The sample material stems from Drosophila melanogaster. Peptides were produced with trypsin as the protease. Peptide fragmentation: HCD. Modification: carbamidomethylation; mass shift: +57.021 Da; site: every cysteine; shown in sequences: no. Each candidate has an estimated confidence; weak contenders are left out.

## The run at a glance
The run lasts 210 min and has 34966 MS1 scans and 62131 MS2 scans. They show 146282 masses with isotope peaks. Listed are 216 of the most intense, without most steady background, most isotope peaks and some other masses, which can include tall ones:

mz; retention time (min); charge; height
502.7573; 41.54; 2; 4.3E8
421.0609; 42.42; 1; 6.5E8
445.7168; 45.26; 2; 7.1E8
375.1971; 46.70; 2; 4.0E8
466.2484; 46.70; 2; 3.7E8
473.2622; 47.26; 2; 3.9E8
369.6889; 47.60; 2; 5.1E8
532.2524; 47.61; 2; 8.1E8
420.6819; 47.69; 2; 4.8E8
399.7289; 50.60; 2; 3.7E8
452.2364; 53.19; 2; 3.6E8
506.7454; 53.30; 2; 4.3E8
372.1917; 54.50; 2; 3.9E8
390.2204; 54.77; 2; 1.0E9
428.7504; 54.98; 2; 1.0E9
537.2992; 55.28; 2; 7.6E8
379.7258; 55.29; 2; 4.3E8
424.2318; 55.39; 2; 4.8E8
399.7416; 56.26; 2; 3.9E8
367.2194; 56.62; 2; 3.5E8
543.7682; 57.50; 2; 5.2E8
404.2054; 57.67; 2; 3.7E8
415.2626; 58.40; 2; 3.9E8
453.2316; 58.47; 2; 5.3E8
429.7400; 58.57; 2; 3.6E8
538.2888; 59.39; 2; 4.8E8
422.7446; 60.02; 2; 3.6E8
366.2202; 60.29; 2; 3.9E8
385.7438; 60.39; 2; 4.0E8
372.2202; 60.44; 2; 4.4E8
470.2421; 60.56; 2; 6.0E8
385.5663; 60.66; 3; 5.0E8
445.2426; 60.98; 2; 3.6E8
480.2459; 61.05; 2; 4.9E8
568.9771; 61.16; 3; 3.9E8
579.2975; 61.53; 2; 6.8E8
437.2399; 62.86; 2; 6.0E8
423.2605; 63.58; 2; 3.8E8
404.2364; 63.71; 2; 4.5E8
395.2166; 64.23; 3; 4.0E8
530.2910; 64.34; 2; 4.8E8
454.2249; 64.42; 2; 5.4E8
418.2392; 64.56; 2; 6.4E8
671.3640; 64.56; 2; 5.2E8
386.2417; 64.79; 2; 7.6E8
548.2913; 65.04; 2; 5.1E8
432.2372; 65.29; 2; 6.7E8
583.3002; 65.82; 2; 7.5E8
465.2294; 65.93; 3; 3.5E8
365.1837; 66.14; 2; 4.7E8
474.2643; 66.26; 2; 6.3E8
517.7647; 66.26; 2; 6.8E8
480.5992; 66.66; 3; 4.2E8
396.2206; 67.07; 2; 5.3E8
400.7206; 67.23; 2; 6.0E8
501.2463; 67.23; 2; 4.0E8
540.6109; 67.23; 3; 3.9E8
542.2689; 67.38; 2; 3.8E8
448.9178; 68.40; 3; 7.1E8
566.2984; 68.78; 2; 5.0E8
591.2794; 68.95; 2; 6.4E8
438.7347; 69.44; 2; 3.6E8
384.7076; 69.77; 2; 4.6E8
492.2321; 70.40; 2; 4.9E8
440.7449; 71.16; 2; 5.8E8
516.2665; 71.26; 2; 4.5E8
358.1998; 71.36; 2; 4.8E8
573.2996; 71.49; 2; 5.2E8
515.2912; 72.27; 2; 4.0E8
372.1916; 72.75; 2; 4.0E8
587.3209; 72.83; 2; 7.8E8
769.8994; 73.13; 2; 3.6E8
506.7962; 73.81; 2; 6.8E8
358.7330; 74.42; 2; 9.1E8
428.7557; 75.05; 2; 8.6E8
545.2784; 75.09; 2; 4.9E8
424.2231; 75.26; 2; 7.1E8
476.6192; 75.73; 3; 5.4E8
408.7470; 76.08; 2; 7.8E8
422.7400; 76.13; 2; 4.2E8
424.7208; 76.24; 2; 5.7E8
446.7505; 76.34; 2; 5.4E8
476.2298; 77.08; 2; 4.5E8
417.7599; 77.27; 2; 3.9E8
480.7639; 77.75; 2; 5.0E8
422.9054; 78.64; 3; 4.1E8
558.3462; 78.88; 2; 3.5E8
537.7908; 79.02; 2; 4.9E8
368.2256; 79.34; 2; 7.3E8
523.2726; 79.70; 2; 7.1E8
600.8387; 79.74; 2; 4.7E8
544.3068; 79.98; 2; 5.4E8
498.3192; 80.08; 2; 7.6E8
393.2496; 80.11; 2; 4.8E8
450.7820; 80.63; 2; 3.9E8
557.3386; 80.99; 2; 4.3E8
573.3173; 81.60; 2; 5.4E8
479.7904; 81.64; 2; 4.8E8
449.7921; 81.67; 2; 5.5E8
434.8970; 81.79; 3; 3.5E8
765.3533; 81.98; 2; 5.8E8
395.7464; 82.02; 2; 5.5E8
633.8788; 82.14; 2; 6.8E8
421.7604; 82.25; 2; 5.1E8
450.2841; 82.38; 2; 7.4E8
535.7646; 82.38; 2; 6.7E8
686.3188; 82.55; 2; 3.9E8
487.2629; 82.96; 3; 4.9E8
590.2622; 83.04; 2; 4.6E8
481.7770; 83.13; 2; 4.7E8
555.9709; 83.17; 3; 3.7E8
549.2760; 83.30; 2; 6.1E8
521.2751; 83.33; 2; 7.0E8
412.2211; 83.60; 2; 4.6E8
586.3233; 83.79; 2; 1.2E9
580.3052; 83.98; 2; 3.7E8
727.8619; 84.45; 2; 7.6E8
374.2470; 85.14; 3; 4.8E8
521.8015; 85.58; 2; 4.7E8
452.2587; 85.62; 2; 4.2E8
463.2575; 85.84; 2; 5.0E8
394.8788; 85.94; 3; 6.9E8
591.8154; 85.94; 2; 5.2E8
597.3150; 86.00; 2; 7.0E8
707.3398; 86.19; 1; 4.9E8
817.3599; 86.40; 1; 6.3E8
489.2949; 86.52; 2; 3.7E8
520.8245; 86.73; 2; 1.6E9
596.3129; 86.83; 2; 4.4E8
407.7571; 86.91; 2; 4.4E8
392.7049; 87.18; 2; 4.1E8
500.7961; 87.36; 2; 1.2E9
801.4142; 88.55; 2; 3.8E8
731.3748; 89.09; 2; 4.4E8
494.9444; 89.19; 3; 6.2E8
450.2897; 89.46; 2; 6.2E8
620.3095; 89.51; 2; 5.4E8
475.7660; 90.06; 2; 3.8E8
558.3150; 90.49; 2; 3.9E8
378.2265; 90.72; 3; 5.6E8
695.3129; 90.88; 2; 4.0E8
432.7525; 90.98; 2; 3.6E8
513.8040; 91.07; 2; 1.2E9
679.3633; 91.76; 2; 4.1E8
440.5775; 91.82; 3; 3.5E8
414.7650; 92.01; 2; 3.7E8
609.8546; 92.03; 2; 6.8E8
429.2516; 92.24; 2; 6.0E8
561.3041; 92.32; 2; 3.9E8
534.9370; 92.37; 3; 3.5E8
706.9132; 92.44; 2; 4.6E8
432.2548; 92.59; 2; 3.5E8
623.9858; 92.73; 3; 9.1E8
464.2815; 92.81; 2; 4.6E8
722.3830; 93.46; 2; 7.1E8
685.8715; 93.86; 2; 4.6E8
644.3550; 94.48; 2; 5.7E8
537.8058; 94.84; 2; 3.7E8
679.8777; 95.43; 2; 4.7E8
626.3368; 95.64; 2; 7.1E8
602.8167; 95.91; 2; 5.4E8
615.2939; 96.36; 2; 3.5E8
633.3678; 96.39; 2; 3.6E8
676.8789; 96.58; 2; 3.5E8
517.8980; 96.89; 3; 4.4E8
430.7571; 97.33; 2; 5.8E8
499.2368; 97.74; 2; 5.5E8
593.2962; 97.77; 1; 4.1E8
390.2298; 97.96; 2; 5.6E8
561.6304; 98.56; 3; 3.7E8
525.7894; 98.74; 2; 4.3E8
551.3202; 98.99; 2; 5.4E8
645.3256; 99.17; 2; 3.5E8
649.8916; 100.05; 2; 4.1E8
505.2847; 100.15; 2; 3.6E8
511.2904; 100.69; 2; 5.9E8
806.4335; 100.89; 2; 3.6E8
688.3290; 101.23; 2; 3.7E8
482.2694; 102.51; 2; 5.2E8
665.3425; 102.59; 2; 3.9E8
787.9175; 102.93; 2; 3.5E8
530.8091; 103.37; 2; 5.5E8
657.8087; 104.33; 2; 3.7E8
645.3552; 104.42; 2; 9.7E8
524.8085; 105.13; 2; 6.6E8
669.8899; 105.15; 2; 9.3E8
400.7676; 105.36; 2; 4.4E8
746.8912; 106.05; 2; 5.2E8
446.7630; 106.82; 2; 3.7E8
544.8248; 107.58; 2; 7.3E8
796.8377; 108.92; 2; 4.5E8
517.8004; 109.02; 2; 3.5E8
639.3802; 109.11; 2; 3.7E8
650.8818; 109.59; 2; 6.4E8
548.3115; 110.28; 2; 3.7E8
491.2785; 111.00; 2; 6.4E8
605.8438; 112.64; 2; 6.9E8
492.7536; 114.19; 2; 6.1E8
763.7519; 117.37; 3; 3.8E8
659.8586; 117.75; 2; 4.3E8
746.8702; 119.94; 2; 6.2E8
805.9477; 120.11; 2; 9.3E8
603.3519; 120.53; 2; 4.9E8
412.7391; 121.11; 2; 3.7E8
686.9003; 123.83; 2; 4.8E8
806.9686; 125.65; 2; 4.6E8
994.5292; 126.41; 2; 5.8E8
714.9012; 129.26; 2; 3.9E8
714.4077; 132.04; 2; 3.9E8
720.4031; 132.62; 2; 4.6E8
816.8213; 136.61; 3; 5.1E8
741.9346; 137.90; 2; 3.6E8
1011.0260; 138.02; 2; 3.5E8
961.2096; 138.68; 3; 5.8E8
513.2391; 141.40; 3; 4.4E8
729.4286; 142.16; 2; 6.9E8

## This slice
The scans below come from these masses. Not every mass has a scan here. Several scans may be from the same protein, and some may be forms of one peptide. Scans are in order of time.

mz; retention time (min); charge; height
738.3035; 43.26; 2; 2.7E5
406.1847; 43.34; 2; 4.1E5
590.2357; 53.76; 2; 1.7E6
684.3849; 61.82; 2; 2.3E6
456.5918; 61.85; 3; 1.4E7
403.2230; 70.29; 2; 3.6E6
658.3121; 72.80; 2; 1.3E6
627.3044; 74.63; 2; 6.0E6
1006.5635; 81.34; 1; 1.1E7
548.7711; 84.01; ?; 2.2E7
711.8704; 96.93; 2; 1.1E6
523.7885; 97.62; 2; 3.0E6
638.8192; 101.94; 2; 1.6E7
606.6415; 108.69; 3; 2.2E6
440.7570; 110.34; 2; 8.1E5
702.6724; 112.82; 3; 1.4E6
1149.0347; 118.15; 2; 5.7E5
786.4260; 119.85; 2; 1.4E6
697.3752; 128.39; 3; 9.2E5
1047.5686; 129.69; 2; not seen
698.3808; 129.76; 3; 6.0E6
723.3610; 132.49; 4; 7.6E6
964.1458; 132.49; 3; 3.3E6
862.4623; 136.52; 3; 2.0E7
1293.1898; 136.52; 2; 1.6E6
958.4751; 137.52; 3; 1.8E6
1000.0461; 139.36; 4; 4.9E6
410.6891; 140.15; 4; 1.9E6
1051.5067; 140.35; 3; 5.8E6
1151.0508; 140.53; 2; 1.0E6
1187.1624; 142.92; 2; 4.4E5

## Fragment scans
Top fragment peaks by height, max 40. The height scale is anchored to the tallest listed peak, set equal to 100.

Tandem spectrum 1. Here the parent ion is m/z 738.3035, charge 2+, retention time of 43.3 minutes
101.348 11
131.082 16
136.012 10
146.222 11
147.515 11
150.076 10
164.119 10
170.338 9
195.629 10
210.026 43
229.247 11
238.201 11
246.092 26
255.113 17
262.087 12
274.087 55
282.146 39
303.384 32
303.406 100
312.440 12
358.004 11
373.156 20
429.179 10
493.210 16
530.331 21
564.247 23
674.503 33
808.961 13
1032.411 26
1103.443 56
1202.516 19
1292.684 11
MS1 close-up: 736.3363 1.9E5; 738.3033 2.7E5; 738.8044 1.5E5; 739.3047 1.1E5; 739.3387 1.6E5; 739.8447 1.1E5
Fragment assignments: nothing assigned
Top candidate: not identified

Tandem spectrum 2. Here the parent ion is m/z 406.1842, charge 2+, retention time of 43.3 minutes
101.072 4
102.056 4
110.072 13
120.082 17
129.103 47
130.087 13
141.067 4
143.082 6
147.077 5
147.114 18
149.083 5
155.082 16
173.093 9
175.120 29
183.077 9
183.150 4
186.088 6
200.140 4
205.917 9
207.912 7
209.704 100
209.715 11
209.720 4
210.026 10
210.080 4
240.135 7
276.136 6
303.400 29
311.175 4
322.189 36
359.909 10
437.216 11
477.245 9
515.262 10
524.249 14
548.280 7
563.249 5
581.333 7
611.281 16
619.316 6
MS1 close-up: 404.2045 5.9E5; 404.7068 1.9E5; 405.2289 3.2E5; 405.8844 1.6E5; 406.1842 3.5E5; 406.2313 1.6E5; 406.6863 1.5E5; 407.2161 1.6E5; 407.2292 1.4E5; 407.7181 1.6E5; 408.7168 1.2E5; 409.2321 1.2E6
Fragment assignments: 175.120 is y1, 322.189 is y2, 437.216 is y3, 524.249 is y4, 611.281 is y5, 183.077 is b2-H2O, 102.056 is a1, 173.093 is a2, 120.082 is imm F
Top candidate: EASSDFR (confidence 95%)
Source protein: GH14121p (Dmel\CG8043, Q9VHN4)

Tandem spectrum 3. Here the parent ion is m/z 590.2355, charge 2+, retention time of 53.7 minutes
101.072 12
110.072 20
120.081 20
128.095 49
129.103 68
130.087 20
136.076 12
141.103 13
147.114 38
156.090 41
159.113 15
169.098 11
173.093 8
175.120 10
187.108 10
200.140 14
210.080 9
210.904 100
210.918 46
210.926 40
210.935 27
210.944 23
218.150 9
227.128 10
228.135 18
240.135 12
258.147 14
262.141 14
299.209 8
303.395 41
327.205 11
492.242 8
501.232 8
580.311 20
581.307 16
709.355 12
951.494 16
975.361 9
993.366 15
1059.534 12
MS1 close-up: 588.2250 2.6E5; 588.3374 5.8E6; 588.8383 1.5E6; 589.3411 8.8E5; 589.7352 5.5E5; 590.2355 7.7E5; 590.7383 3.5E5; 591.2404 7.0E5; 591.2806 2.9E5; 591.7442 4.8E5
Fragment assignments: nothing assigned
Top candidate: no confident match

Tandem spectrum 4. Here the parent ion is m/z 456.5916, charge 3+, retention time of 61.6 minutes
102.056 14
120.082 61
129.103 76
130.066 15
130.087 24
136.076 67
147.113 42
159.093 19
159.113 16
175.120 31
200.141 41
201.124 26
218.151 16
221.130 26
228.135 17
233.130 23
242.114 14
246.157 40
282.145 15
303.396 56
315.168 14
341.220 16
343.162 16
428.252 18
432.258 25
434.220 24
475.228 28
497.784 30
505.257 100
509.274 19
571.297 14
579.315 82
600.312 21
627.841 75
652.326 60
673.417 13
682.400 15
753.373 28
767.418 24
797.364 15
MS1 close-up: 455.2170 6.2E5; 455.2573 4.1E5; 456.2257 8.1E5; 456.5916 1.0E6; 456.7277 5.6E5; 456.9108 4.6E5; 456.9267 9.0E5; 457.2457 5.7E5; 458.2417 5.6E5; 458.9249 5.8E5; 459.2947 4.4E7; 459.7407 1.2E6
Fragment assignments: 175.120 is y1, 571.297 is y5, 767.418 is y7, 497.784 is y9++, 579.315 is y10++, 627.841 is y11++, 136.076 is imm Y
Top candidate: IPYARPVGPNQR (confidence 99%)
Source protein: GH14121p (Dmel\CG8043, Q9VHN4)

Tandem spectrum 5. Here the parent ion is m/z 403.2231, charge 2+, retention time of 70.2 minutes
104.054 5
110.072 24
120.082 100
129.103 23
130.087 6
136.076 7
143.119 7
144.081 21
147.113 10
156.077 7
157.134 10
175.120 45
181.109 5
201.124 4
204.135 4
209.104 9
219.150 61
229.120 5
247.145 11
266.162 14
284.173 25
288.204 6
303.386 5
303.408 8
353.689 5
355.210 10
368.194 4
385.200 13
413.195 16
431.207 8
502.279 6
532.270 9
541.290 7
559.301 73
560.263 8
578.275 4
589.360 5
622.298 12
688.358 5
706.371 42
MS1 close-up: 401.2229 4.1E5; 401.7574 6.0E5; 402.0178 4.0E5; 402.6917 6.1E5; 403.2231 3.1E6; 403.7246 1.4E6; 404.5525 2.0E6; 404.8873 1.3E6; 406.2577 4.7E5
Fragment assignments: 147.113 is y1, 284.173 is y2, 355.210 is y3, 502.279 is y4, 559.301 is y5, 706.371 is y6, 353.689 is y6++, 247.145 is b2, 129.103 is y1-H2O, 130.087 is y1-NH3, 266.162 is y2-H2O, 219.150 is a2, 181.109 is internal-AH-CO, 209.104 is internal-AH, 413.195 is internal-GFAH, 110.072 is imm H, 120.082 is imm F
Top candidate: VFGFAHK (confidence 99%)
Source protein: GH14121p (Dmel\CG8043, Q9VHN4)

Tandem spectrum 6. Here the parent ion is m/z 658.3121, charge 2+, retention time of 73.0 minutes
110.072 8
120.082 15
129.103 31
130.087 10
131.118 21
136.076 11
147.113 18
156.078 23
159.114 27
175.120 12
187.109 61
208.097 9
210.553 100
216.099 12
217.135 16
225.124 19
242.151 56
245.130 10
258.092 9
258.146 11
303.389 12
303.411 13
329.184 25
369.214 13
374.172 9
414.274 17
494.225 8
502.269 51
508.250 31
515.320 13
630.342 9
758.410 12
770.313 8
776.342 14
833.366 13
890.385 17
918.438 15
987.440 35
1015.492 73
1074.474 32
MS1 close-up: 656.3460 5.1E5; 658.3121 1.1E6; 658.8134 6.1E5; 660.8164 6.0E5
Fragment assignments: 156.078 is y1, 776.342 is y7, 833.366 is y8, 890.385 is y9, 987.440 is y10, 494.225 is y10++, 1074.474 is y11, 242.151 is b2, 329.184 is b3, 225.124 is b2-NH3, 110.072 is imm H, 136.076 is imm Y
Top candidate: IQSPGGPASMYAH (confidence 99%)
Source protein: GH14121p (Dmel\CG8043, Q9VHN4)

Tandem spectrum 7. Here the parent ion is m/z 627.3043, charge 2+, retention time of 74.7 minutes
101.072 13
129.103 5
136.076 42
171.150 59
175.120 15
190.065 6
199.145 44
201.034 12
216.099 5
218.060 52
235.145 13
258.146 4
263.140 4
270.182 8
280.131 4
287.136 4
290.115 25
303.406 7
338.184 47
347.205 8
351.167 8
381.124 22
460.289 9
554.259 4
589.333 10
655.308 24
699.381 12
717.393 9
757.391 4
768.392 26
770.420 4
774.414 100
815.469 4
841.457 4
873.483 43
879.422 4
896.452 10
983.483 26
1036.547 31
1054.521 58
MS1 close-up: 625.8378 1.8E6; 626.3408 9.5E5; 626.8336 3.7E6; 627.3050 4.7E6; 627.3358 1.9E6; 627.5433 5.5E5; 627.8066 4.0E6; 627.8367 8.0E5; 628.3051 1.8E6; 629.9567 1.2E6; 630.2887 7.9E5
Fragment assignments: 175.120 is y1, 347.205 is y3, 460.289 is y4, 589.333 is y5, 717.393 is y6, 774.414 is y7, 873.483 is y8, 1036.547 is y9, 218.060 is b2, 381.124 is b3, 699.381 is y6-H2O, 757.391 is y7-NH3, 190.065 is a2, 235.145 is internal-YV-CO, 263.140 is internal-YV, 101.072 is imm Q, 136.076 is imm Y
Top candidate: GCYVGQELTAR (confidence 99%)
Source protein: GH14121p (Dmel\CG8043, Q9VHN4)
Probable co-eluting peptide: VVASQLTTDYR (2+), giving 199.145 is b2, 270.182 is b3, 338.184 is y2, 554.259 is y4, 655.308 is y5, 768.392 is y6, 896.452 is y7, 983.483 is y8, 1054.521 is y9

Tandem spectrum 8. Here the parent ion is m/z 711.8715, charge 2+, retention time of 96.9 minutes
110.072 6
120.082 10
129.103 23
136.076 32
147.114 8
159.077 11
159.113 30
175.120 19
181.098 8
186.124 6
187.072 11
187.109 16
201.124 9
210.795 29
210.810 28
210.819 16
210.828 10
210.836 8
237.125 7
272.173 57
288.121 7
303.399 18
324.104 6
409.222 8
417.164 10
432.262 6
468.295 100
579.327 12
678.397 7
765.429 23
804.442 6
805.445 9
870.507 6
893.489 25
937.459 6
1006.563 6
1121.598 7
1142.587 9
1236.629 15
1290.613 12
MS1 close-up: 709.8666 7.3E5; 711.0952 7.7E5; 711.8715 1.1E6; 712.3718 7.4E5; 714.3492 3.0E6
Fragment assignments: 175.120 is y1, 409.222 is y3, 579.327 is y5, 678.397 is y6, 765.429 is y7, 893.489 is y8, 1121.598 is y10, 1236.629 is y11, 187.109 is b2, 417.164 is b4, 159.113 is a2, 136.076 is imm Y
Top candidate: SVDDLQSVAVYAR (confidence 99%)
Source protein: Phenoloxidase 2 (PPO2, Q9V521)

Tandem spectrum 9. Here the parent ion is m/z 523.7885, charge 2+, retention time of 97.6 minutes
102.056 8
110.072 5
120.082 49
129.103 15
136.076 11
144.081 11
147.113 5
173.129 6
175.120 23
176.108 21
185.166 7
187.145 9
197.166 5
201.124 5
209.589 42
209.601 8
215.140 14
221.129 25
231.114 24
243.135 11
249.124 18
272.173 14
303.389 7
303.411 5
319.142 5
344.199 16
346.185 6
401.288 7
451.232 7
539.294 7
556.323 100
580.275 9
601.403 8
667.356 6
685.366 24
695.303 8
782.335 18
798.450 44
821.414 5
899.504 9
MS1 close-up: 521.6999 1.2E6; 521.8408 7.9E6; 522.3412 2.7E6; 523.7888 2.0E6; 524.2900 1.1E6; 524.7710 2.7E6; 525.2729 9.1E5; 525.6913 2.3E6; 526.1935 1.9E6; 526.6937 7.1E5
Fragment assignments: 175.120 is y1, 346.185 is y3, 556.323 is y5, 685.366 is y6, 798.450 is y7, 899.504 is y8, 249.124 is b2, 539.294 is y5-NH3, 667.356 is y6-H2O, 231.114 is b2-H2O, 344.199 is b3-H2O, 221.129 is a2, 187.145 is internal-TL-CO, 215.140 is internal-TL, 243.135 is internal-LE, 102.056 is imm E, 120.082 is imm F
Top candidate: FTLEPLGNR (confidence 99%)
Source protein: GH14121p (Dmel\CG8043, Q9VHN4)

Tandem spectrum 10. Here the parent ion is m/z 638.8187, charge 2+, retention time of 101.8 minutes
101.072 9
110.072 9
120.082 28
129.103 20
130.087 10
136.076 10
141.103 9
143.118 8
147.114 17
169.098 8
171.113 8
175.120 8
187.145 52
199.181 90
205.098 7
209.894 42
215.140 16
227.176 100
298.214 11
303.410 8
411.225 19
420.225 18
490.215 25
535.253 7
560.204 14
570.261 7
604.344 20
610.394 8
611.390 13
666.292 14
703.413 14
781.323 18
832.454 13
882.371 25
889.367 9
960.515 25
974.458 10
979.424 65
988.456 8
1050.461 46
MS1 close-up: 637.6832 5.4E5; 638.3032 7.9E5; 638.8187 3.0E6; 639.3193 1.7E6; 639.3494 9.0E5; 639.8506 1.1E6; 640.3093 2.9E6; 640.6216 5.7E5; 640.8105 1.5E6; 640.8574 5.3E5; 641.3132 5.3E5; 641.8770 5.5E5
Fragment assignments: 147.114 is y1, 420.225 is y3, 535.253 is y4, 666.292 is y5, 781.323 is y6, 882.371 is y7, 979.424 is y8, 490.215 is y8++, 1050.461 is y9, 227.176 is b2, 298.214 is b3, 129.103 is y1-H2O, 130.087 is y1-NH3, 199.181 is a2, 141.103 is internal-AP-CO, 169.098 is internal-AP, 560.204 is internal-PTDMD
Top candidate: ILAPTDMDWSK (confidence 99%)
Source protein: GH14121p (Dmel\CG8043, Q9VHN4)
Probable co-eluting peptide: FGLGAEVGISTAR (2+), giving 175.120 is y1, 205.098 is b2, 604.344 is y6, 703.413 is y7, 832.454 is y8, 960.515 is y10

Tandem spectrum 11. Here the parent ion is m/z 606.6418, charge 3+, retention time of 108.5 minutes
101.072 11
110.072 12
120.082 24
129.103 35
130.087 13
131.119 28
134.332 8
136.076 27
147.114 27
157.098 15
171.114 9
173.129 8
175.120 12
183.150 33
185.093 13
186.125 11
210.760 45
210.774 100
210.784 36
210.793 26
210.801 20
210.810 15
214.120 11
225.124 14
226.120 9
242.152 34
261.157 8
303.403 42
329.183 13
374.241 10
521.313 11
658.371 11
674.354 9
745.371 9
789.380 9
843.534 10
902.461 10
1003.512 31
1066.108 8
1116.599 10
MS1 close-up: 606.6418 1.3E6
Compared with scan 6, the neutral mass is about 502.29 Da heavier. Shared peaks include scan 6's b2 and b3. Shifted by that mass, divided by the ion's charge: scan 6's y1 to 658.371 (y5 here), y10++ to 745.371 (y14++ here).
Fragment assignments: 147.114 is y1, 261.157 is y2, 374.241 is y3, 521.313 is y4, 658.371 is y5, 745.371 is y14++, 242.152 is b2, 329.183 is b3, 129.103 is y1-H2O, 130.087 is y1-NH3, 225.124 is b2-NH3, 226.120 is internal-GPA, 101.072 is imm Q, 110.072 is imm H, 120.082 is imm F, 136.076 is imm Y
Top candidate: IQSPGGPASMYAHFLNK (confidence 90%)
Source protein: GH14121p (Dmel\CG8043, Q9VHN4)

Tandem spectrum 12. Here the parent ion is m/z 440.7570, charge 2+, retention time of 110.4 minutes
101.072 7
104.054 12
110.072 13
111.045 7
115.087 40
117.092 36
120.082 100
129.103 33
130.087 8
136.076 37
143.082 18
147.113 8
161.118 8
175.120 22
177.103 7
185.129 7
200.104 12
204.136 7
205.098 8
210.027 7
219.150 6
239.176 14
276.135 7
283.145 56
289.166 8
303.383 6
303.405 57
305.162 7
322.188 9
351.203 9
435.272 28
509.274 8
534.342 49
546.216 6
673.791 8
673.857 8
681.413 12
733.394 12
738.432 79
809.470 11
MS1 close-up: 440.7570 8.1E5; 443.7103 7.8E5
Fragment assignments: 175.120 is y1, 322.188 is y2, 435.272 is y3, 534.342 is y4, 681.413 is y5, 738.432 is y6, 809.470 is y7, 143.082 is b2, 200.104 is b3, 305.162 is y2-NH3, 115.087 is a2, 177.103 is internal-GF-CO, 205.098 is internal-GF, 276.135 is internal-AGF, 120.082 is imm F
Top candidate: AAGFVIFR (confidence 99%)
Source protein: Bis(5'-nucleosyl)-tetraphosphatase [asymmetrical] (CG31713, Q4V6G5)

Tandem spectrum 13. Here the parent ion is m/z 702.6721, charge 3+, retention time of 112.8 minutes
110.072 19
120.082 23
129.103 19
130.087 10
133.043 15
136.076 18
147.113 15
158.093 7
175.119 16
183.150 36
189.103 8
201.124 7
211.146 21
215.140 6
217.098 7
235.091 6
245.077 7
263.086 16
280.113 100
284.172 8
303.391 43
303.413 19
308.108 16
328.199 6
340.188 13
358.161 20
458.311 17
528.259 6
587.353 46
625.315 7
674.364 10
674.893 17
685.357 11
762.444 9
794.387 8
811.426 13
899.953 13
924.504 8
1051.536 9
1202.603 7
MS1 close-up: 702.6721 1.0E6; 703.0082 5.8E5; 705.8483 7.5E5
Fragment assignments: 147.113 is y1, 284.172 is y2, 674.364 is y6, 811.426 is y7, 924.504 is y8, 1202.603 is y10, 794.387 is y14++, 308.108 is b2, 129.103 is y1-H2O, 130.087 is y1-NH3, 133.043 is a1, 280.113 is a2, 183.150 is internal-PL-CO, 211.146 is internal-PL, 340.188 is internal-PLE, 110.072 is imm H, 120.082 is imm F, 136.076 is imm Y
Top candidate: CFPLEANADYLHGVSFHK as its M+1 isotope (confidence 90%)
Source protein: GH14121p (Dmel\CG8043, Q9VHN4)

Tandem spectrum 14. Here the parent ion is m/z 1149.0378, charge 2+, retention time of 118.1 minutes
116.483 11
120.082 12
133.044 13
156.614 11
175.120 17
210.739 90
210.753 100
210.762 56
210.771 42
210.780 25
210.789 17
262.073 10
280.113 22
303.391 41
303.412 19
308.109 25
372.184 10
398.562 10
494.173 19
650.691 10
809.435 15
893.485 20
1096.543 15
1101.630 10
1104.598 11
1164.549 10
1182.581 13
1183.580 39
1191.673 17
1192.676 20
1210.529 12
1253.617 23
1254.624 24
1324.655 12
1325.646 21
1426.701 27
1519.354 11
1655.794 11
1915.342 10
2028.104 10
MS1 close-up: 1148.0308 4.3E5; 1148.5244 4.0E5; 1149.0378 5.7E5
Fragment assignments: 175.120 is y1, 893.485 is y7, 1182.581 is y10, 1253.617 is y11, 1324.655 is y12, 308.109 is b2, 494.173 is b4, 133.044 is a1, 280.113 is a2, 120.082 is imm F, 1183.580 is y10 isotope, 1254.624 is y11 isotope
Top candidate: CFADFGTATAASSDNSYQLLR as its M+2 isotope (confidence 85%)
Source protein: GH14121p (Dmel\CG8043, Q9VHN4)

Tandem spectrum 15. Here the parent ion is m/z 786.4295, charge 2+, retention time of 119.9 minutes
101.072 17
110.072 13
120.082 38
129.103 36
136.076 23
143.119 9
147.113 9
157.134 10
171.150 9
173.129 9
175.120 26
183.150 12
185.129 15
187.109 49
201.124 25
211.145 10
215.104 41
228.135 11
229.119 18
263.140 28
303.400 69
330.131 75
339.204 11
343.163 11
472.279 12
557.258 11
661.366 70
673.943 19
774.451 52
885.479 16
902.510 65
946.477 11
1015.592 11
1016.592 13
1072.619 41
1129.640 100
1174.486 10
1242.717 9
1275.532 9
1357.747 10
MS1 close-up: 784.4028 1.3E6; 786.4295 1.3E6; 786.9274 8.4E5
Fragment assignments: 175.120 is y1, 661.366 is y6, 774.451 is y7, 902.510 is y8, 1015.592 is y9, 1072.619 is y10, 1129.640 is y11, 1242.717 is y12, 1357.747 is y13, 215.104 is b2, 330.131 is b3, 557.258 is b6, 885.479 is y8-NH3, 187.109 is a2, 201.124 is internal-DL-CO, 228.135 is internal-LGG, 229.119 is internal-DL, 343.163 is internal-DLGG, 101.072 is imm Q, 1016.592 is y9 isotope
Top candidate: DVDLGGLQLGNTLTR (confidence 99%)
Source protein: Uncharacterized protein, isoform E (EG:100G7.6, Q9W4V1)

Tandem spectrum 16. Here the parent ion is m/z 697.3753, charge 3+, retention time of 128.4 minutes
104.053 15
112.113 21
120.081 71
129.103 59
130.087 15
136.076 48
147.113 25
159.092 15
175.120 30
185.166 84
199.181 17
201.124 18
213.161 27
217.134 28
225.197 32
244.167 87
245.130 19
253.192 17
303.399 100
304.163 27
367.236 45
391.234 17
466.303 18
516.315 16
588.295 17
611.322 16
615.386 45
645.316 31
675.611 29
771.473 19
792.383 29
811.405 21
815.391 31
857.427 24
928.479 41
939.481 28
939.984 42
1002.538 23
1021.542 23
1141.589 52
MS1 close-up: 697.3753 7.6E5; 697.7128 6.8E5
Fragment assignments: 147.113 is y1, 244.167 is y2, 391.234 is y3, 611.322 is y5, 811.405 is y7, 1021.542 is y9, 939.481 is y16++, 213.161 is b2, 129.103 is y1-H2O, 130.087 is y1-NH3, 185.166 is a2, 120.081 is imm F, 136.076 is imm Y, 939.984 is y16++ isotope
Top candidate: VLPFNNLRDPIAEGYFPK (confidence 90%)
Source protein: Phenoloxidase 2 (PPO2, Q9V521)

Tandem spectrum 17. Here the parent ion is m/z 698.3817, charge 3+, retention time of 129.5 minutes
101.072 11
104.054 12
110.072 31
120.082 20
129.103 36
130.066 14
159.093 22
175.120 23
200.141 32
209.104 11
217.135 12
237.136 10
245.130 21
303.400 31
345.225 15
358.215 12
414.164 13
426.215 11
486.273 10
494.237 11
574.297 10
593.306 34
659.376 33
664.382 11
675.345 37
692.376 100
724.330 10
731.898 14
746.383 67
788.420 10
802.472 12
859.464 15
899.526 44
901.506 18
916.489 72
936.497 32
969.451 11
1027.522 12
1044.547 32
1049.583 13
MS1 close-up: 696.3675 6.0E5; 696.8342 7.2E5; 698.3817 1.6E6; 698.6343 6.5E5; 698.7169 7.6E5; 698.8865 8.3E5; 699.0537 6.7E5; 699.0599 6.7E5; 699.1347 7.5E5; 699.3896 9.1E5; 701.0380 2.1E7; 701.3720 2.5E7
Fragment assignments: 175.120 is y1, 345.225 is y3, 574.297 is y5, 675.345 is y6, 746.383 is y7, 859.464 is y8, 916.489 is y9, 1044.547 is y10, 237.136 is b2, 494.237 is b5, 593.306 is b6, 692.376 is b7, 936.497 is b9, 1049.583 is b10, 1027.522 is y10-NH3, 664.382 is a7, 217.135 is internal-PF-CO, 245.130 is internal-PF, 358.215 is internal-PFL, 486.273 is internal-PFLQ, 101.072 is imm Q, 110.072 is imm H, 120.082 is imm F
Top candidate: VHGAEVVPFLQGLATNDVAR (confidence 99%)
Source protein: GH14121p (Dmel\CG8043, Q9VHN4)

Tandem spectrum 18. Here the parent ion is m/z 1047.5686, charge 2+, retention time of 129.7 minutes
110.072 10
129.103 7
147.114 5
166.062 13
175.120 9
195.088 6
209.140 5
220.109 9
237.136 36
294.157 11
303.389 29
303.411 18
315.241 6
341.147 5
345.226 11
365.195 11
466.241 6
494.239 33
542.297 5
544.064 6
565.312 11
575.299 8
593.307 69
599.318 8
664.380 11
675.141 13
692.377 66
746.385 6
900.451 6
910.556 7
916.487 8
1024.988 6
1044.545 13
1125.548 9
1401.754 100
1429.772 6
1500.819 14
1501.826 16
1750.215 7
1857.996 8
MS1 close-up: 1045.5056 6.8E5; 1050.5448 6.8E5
Fragment assignments: 175.120 is y1, 345.226 is y3, 746.385 is y7, 916.487 is y9, 1044.545 is y10, 1401.754 is y13, 1500.819 is y14, 237.136 is b2, 294.157 is b3, 365.195 is b4, 494.239 is b5, 593.307 is b6, 692.377 is b7, 575.299 is b6-H2O, 1501.826 is b15-H2O, 209.140 is a2, 466.241 is a5, 565.312 is a6, 664.380 is a7, 195.088 is internal-HG, 110.072 is imm H
Top candidate: VHGAEVVPFLQGLATNDVAR as its M+1 isotope (confidence 99%)
Source protein: GH14121p (Dmel\CG8043, Q9VHN4)

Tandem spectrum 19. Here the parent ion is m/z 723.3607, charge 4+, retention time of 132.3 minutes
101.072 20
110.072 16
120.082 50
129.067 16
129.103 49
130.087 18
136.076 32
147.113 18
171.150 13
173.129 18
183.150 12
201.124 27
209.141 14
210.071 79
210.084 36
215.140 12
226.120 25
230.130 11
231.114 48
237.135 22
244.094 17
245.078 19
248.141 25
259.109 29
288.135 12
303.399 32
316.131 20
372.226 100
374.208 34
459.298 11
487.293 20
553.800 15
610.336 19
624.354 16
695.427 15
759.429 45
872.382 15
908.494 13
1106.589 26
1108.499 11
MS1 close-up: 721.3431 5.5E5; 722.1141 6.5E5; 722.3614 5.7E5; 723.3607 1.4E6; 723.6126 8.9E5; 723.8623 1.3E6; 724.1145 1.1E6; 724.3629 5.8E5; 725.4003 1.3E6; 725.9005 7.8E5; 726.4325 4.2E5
Fragment assignments: 147.113 is y1, 372.226 is y3, 908.494 is y7, 1106.589 is y9, 553.800 is y9++, 129.103 is y1-H2O, 130.087 is y1-NH3, 259.109 is b2-NH3, 316.131 is b3-NH3, 872.382 is b8-H2O, 101.072 is a1, 248.141 is a2, 244.094 is internal-GAD, 110.072 is imm H, 120.082 is imm F, 136.076 is imm Y
Top candidate: QFGADEIEVFHGYYKPTEFFIPQK (confidence 60%)
Source protein: Thioredoxin reductase 1, mitochondrial (Trxr1, P91938), if the peptide is right

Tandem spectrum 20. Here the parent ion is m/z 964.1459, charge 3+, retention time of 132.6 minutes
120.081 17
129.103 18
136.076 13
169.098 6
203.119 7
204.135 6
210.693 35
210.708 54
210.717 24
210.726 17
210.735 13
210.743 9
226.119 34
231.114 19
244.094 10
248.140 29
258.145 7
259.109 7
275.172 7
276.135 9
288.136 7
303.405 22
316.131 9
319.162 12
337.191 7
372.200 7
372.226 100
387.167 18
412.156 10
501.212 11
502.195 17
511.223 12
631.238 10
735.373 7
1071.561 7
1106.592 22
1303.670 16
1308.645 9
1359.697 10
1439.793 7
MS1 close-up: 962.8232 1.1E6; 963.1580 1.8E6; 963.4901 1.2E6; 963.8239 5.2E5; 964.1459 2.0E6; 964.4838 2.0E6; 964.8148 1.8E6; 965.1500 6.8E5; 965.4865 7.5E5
Fragment assignments: 275.172 is y2, 372.226 is y3, 1106.592 is y9, 276.135 is b2, 129.103 is y1-H2O, 258.145 is y2-NH3, 259.109 is b2-NH3, 316.131 is b3-NH3, 387.167 is b4-NH3, 501.212 is b5-H2O, 502.195 is b5-NH3, 631.238 is b6-NH3, 248.140 is a2, 226.119 is internal-PQ, 244.094 is internal-GAD, 735.373 is internal-PTEFFI, 120.081 is imm F, 136.076 is imm Y
Top candidate: QFGADEIEVFHGYYKPTEFFIPQK (confidence 60%)
Source protein: Thioredoxin reductase 1, mitochondrial (Trxr1, P91938), if the peptide is right

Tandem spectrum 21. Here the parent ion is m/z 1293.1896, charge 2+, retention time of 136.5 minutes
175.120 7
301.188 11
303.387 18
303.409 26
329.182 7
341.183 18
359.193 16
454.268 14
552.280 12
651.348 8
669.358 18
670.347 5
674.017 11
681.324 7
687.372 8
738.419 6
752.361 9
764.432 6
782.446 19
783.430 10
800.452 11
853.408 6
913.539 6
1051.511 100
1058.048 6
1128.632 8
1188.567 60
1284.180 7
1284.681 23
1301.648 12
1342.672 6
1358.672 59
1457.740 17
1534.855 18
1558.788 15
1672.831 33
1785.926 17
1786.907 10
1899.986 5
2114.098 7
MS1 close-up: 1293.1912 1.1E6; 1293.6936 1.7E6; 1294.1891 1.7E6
Fragment assignments: 175.120 is y1, 552.280 is y4, 681.324 is y5, 752.361 is y6, 853.408 is y7, 1051.511 is y9, 1188.567 is y10, 1301.648 is y11, 1358.672 is y12, 1457.740 is y13, 1558.788 is y14, 1672.831 is y15, 1785.926 is y16, 2114.098 is y19, 359.193 is b4, 687.372 is b7, 800.452 is b8, 913.539 is b9, 1128.632 is b11, 1534.855 is b15, 341.183 is b4-H2O, 454.268 is b5-H2O, 669.358 is b7-H2O, 670.347 is b7-NH3, 782.446 is b8-H2O, 783.430 is b8-NH3, 1284.180 is prec-H2O++, 1284.681 is prec-NH3++, 329.182 is internal-TIN
Top candidate: SGLTINTLINTVGIHPTTAEEFTR (confidence 99%)
Source protein: Thioredoxin reductase 1, mitochondrial (Trxr1, P91938)

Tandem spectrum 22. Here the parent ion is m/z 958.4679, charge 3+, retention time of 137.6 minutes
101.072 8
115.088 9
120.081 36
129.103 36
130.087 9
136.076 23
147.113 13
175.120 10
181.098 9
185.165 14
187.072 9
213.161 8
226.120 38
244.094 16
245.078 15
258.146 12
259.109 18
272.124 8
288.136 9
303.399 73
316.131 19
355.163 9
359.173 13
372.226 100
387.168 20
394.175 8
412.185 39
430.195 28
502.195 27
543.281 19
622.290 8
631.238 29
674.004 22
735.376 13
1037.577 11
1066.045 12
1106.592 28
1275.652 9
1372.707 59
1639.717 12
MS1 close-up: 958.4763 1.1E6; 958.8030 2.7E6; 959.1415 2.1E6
Fragment assignments: 147.113 is y1, 372.226 is y3, 1106.592 is y9, 259.109 is b2, 316.131 is b3, 387.168 is b4, 502.195 is b5, 631.238 is b6, 1639.717 is b14, 129.103 is y1-H2O, 130.087 is y1-NH3, 258.146 is y2-NH3, 288.136 is a3, 359.173 is a4, 187.072 is internal-AD, 226.120 is internal-PQ, 244.094 is internal-GAD, 245.078 is internal-DE, 622.290 is internal-PTEFF, 735.376 is internal-PTEFFI, 101.072 is imm Q, 120.081 is imm F, 136.076 is imm Y
Top candidate: (-17.03)-QFGADEIEVFHGYYKPTEFFIPQK (confidence 90%)
Source protein: Thioredoxin reductase 1, mitochondrial (Trxr1, P91938)

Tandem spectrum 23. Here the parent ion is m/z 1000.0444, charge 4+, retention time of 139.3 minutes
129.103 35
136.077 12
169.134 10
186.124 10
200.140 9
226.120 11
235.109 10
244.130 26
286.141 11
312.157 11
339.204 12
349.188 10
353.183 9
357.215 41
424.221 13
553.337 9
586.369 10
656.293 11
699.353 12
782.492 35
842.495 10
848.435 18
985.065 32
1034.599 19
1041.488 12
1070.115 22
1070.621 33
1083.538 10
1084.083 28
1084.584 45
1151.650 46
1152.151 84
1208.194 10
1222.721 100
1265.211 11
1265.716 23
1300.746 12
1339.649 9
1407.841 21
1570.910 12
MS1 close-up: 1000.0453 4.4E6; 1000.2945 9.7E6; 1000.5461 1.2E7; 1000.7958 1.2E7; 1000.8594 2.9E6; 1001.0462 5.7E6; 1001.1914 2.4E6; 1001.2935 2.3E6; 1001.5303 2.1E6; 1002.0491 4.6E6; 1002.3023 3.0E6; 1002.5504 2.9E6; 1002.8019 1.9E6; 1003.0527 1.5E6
Fragment assignments: 586.369 is y6, 782.492 is y8, 1222.721 is y12, 1407.841 is y14, 1570.910 is y15, 842.495 is y16++, 985.065 is y19++, 1034.599 is y20++, 1070.115 is y21++, 1151.650 is y22++, 1208.194 is y23++, 1265.211 is y24++, 244.130 is b2, 357.215 is b3, 553.337 is b5, 1083.538 is b10, 699.353 is b13++, 848.435 is b16++, 226.120 is b2-H2O, 339.204 is b3-H2O, 186.124 is internal-GK, 235.109 is internal-YA, 286.141 is internal-GDI, 312.157 is internal-PVD, 349.188 is internal-YGK, 656.293 is internal-PVDSQE, 136.077 is imm Y, 1070.621 is y21++ isotope, 1152.151 is y22++ isotope, 1265.716 is y24++ isotope
Top candidate: DKIPVDSQEATNVANIYAVGDIIYGKPELTPVAVLAGR (confidence 90%)
Source protein: Thioredoxin reductase 1, mitochondrial (Trxr1, P91938)

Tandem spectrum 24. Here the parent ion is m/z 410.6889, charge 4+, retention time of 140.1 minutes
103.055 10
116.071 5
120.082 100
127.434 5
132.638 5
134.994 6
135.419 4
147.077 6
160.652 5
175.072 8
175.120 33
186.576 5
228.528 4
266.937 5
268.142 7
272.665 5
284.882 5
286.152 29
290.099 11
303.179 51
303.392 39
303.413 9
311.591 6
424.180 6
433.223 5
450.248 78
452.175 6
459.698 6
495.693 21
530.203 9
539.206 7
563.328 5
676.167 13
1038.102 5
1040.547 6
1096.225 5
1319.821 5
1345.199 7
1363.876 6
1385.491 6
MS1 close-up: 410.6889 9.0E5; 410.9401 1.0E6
Fragment assignments: nothing assigned
Top candidate: unassigned

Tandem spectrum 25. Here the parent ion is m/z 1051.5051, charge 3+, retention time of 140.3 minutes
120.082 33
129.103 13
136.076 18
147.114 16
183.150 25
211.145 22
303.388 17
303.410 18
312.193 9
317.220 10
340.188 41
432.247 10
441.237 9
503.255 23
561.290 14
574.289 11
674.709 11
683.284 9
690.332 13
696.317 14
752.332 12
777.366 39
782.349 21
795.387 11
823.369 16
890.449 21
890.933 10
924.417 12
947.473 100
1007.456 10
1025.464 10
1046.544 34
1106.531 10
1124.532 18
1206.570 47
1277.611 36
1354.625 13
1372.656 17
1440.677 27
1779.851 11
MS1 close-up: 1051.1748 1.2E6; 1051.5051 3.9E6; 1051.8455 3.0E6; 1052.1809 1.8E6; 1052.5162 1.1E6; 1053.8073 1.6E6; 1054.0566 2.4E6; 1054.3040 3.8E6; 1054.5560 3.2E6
Fragment assignments: 147.114 is y1, 317.220 is y3, 432.247 is y4, 561.290 is y5, 690.332 is y6, 777.366 is y7, 890.449 is y8, 947.473 is y9, 1046.544 is y10, 1206.570 is y11, 1277.611 is y12, 1440.677 is y13, 1779.851 is y16, 752.332 is b6, 823.369 is b7, 924.417 is b8, 1025.464 is b9, 1124.532 is b10, 1372.656 is b12, 129.103 is y1-H2O, 1007.456 is b9-H2O, 1106.531 is b10-H2O, 183.150 is internal-PL-CO, 211.145 is internal-PL, 312.193 is internal-TPL, 340.188 is internal-PLE, 441.237 is internal-TPLE, 503.255 is internal-PLEY, 574.289 is internal-PLEYA, 120.082 is imm F, 136.076 is imm Y
Top candidate: MDYKDVATTVFTPLEYACVGLSEEDAVK as its M+1 isotope (confidence 99%)
Source protein: Thioredoxin reductase 1, mitochondrial (Trxr1, P91938)

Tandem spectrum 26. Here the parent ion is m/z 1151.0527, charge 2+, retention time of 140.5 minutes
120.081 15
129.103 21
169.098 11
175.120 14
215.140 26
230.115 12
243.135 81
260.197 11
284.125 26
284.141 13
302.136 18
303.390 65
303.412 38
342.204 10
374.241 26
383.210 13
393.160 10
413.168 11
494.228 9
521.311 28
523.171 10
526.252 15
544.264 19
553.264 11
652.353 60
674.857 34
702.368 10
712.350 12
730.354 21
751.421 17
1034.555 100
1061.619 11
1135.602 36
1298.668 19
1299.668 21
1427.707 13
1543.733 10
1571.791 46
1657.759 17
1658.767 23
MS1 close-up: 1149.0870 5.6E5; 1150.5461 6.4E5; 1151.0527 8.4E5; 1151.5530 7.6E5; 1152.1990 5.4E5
Fragment assignments: 260.197 is y2, 374.241 is y3, 521.311 is y4, 652.353 is y5, 751.421 is y6, 1034.555 is y8, 1135.602 is y9, 1298.668 is y10, 1427.707 is y11, 1657.759 is y13, 243.135 is b2, 342.204 is b3, 544.264 is b5, 129.103 is y1-H2O, 526.252 is b5-H2O, 215.140 is a2, 284.125 is internal-VDS-H2O, 284.141 is internal-PW, 302.136 is internal-VDS, 383.210 is internal-PWV, 393.160 is internal-MFN, 523.171 is internal-DDEY, 120.081 is imm F, 1299.668 is y10 isotope, 1658.767 is y13 isotope
Top candidate: IEVDSVDDEYTPWVMFNLK as its M+1 isotope (confidence 99%)
Source protein: GH14121p (Dmel\CG8043, Q9VHN4)

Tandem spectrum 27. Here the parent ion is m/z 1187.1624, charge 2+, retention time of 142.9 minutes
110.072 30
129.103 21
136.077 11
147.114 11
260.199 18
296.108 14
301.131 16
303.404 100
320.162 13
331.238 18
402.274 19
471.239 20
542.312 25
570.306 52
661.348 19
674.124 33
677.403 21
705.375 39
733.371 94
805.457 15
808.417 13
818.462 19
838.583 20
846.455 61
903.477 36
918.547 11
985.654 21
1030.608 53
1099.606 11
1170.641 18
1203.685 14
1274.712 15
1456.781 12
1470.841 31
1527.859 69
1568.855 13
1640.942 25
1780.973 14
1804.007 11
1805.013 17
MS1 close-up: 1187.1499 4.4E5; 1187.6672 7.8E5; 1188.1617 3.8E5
Fragment assignments: 147.114 is y1, 260.199 is y2, 331.238 is y3, 402.274 is y4, 677.403 is y7, 805.457 is y8, 918.547 is y9, 1203.685 is y12, 1274.712 is y13, 1470.841 is y15, 1527.859 is y16, 1640.942 is y17, 1804.007 is y18, 320.162 is b3, 570.306 is b5, 733.371 is b6, 846.455 is b7, 903.477 is b8, 1099.606 is b10, 1170.641 is b11, 1568.855 is b15, 129.103 is y1-H2O, 542.312 is a5, 705.375 is a6, 818.462 is a7, 301.131 is internal-HY, 471.239 is internal-YGLH, 110.072 is imm H, 136.077 is imm Y, 1805.013 is y18 isotope
Top candidate: VYGLHYIGPVAGEVIQGFAAALK (confidence 99%)
Source protein: Thioredoxin reductase 1, mitochondrial (Trxr1, P91938)

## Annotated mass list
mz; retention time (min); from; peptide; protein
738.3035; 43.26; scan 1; unknown; -
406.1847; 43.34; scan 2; EASSDFR; GH14121p (Q9VHN4)
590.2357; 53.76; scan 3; unknown; -
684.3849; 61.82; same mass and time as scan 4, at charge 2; IPYARPVGPNQR; GH14121p (Q9VHN4)
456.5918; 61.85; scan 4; IPYARPVGPNQR; GH14121p (Q9VHN4)
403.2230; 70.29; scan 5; VFGFAHK; GH14121p (Q9VHN4)
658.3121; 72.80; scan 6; IQSPGGPASMYAH; GH14121p (Q9VHN4)
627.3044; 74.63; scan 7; GCYVGQELTAR; GH14121p (Q9VHN4)
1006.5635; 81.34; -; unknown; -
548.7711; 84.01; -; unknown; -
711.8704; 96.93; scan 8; SVDDLQSVAVYAR; PPO2
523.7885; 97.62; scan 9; FTLEPLGNR; GH14121p (Q9VHN4)
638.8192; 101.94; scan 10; ILAPTDMDWSK; GH14121p (Q9VHN4)
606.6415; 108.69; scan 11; IQSPGGPASMYAHFLNK; GH14121p (Q9VHN4)
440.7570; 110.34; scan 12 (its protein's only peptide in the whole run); AAGFVIFR; Bis(5'-nucleosyl)-tetraphosphatase [asymmetrical] (Q4V6G5) (rests on one peptide)
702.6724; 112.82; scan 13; CFPLEANADYLHGVSFHK as its M+1 isotope; GH14121p (Q9VHN4)
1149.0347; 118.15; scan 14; CFADFGTATAASSDNSYQLLR as its M+2 isotope; GH14121p (Q9VHN4)
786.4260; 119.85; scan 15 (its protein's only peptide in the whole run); DVDLGGLQLGNTLTR; EG:100G7.6 (rests on one peptide)
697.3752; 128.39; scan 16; VLPFNNLRDPIAEGYFPK; PPO2
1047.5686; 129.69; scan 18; VHGAEVVPFLQGLATNDVAR as its M+1 isotope; GH14121p (Q9VHN4)
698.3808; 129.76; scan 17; VHGAEVVPFLQGLATNDVAR; GH14121p (Q9VHN4)
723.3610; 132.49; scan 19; QFGADEIEVFHGYYKPTEFFIPQK (uncertain); Trxr1, if the peptide is right
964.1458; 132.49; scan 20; QFGADEIEVFHGYYKPTEFFIPQK (uncertain); Trxr1, if the peptide is right
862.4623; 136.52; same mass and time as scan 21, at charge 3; SGLTINTLINTVGIHPTTAEEFTR; Trxr1
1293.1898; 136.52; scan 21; SGLTINTLINTVGIHPTTAEEFTR; Trxr1
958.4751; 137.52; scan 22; (-17.03)-QFGADEIEVFHGYYKPTEFFIPQK; Trxr1
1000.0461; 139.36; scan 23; DKIPVDSQEATNVANIYAVGDIIYGKPELTPVAVLAGR; Trxr1
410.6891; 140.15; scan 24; unknown; -
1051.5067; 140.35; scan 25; MDYKDVATTVFTPLEYACVGLSEEDAVK as its M+1 isotope; Trxr1
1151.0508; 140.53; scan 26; IEVDSVDDEYTPWVMFNLK as its M+1 isotope; GH14121p (Q9VHN4)
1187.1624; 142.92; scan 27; VYGLHYIGPVAGEVIQGFAAALK; Trxr1

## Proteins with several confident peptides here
- Scans 2, 4, 5, 6, 7, 9, 10, 11, 13, 14, 17, 18 and 26: 12 peptides of GH14121p (Dmel\CG8043, Q9VHN4). These scans cover residues 25-36, 38-46, 51-87, 113-119, 131-149, 177-187, 191-211, 228-256 and 295-301 of its 348 residues.
- Scans 8 and 16: 2 peptides of Phenoloxidase 2 (PPO2, Q9V521). These scans cover residues 104-116 and 257-274 of its 684 residues.
- Scans 21, 22, 23, 25 and 27: 5 peptides of Thioredoxin reductase 1, mitochondrial (Trxr1, P91938). These scans cover residues 411-448, 462-513 and 532-578 of its 596 residues. Scans 19 and 20 may belong here too.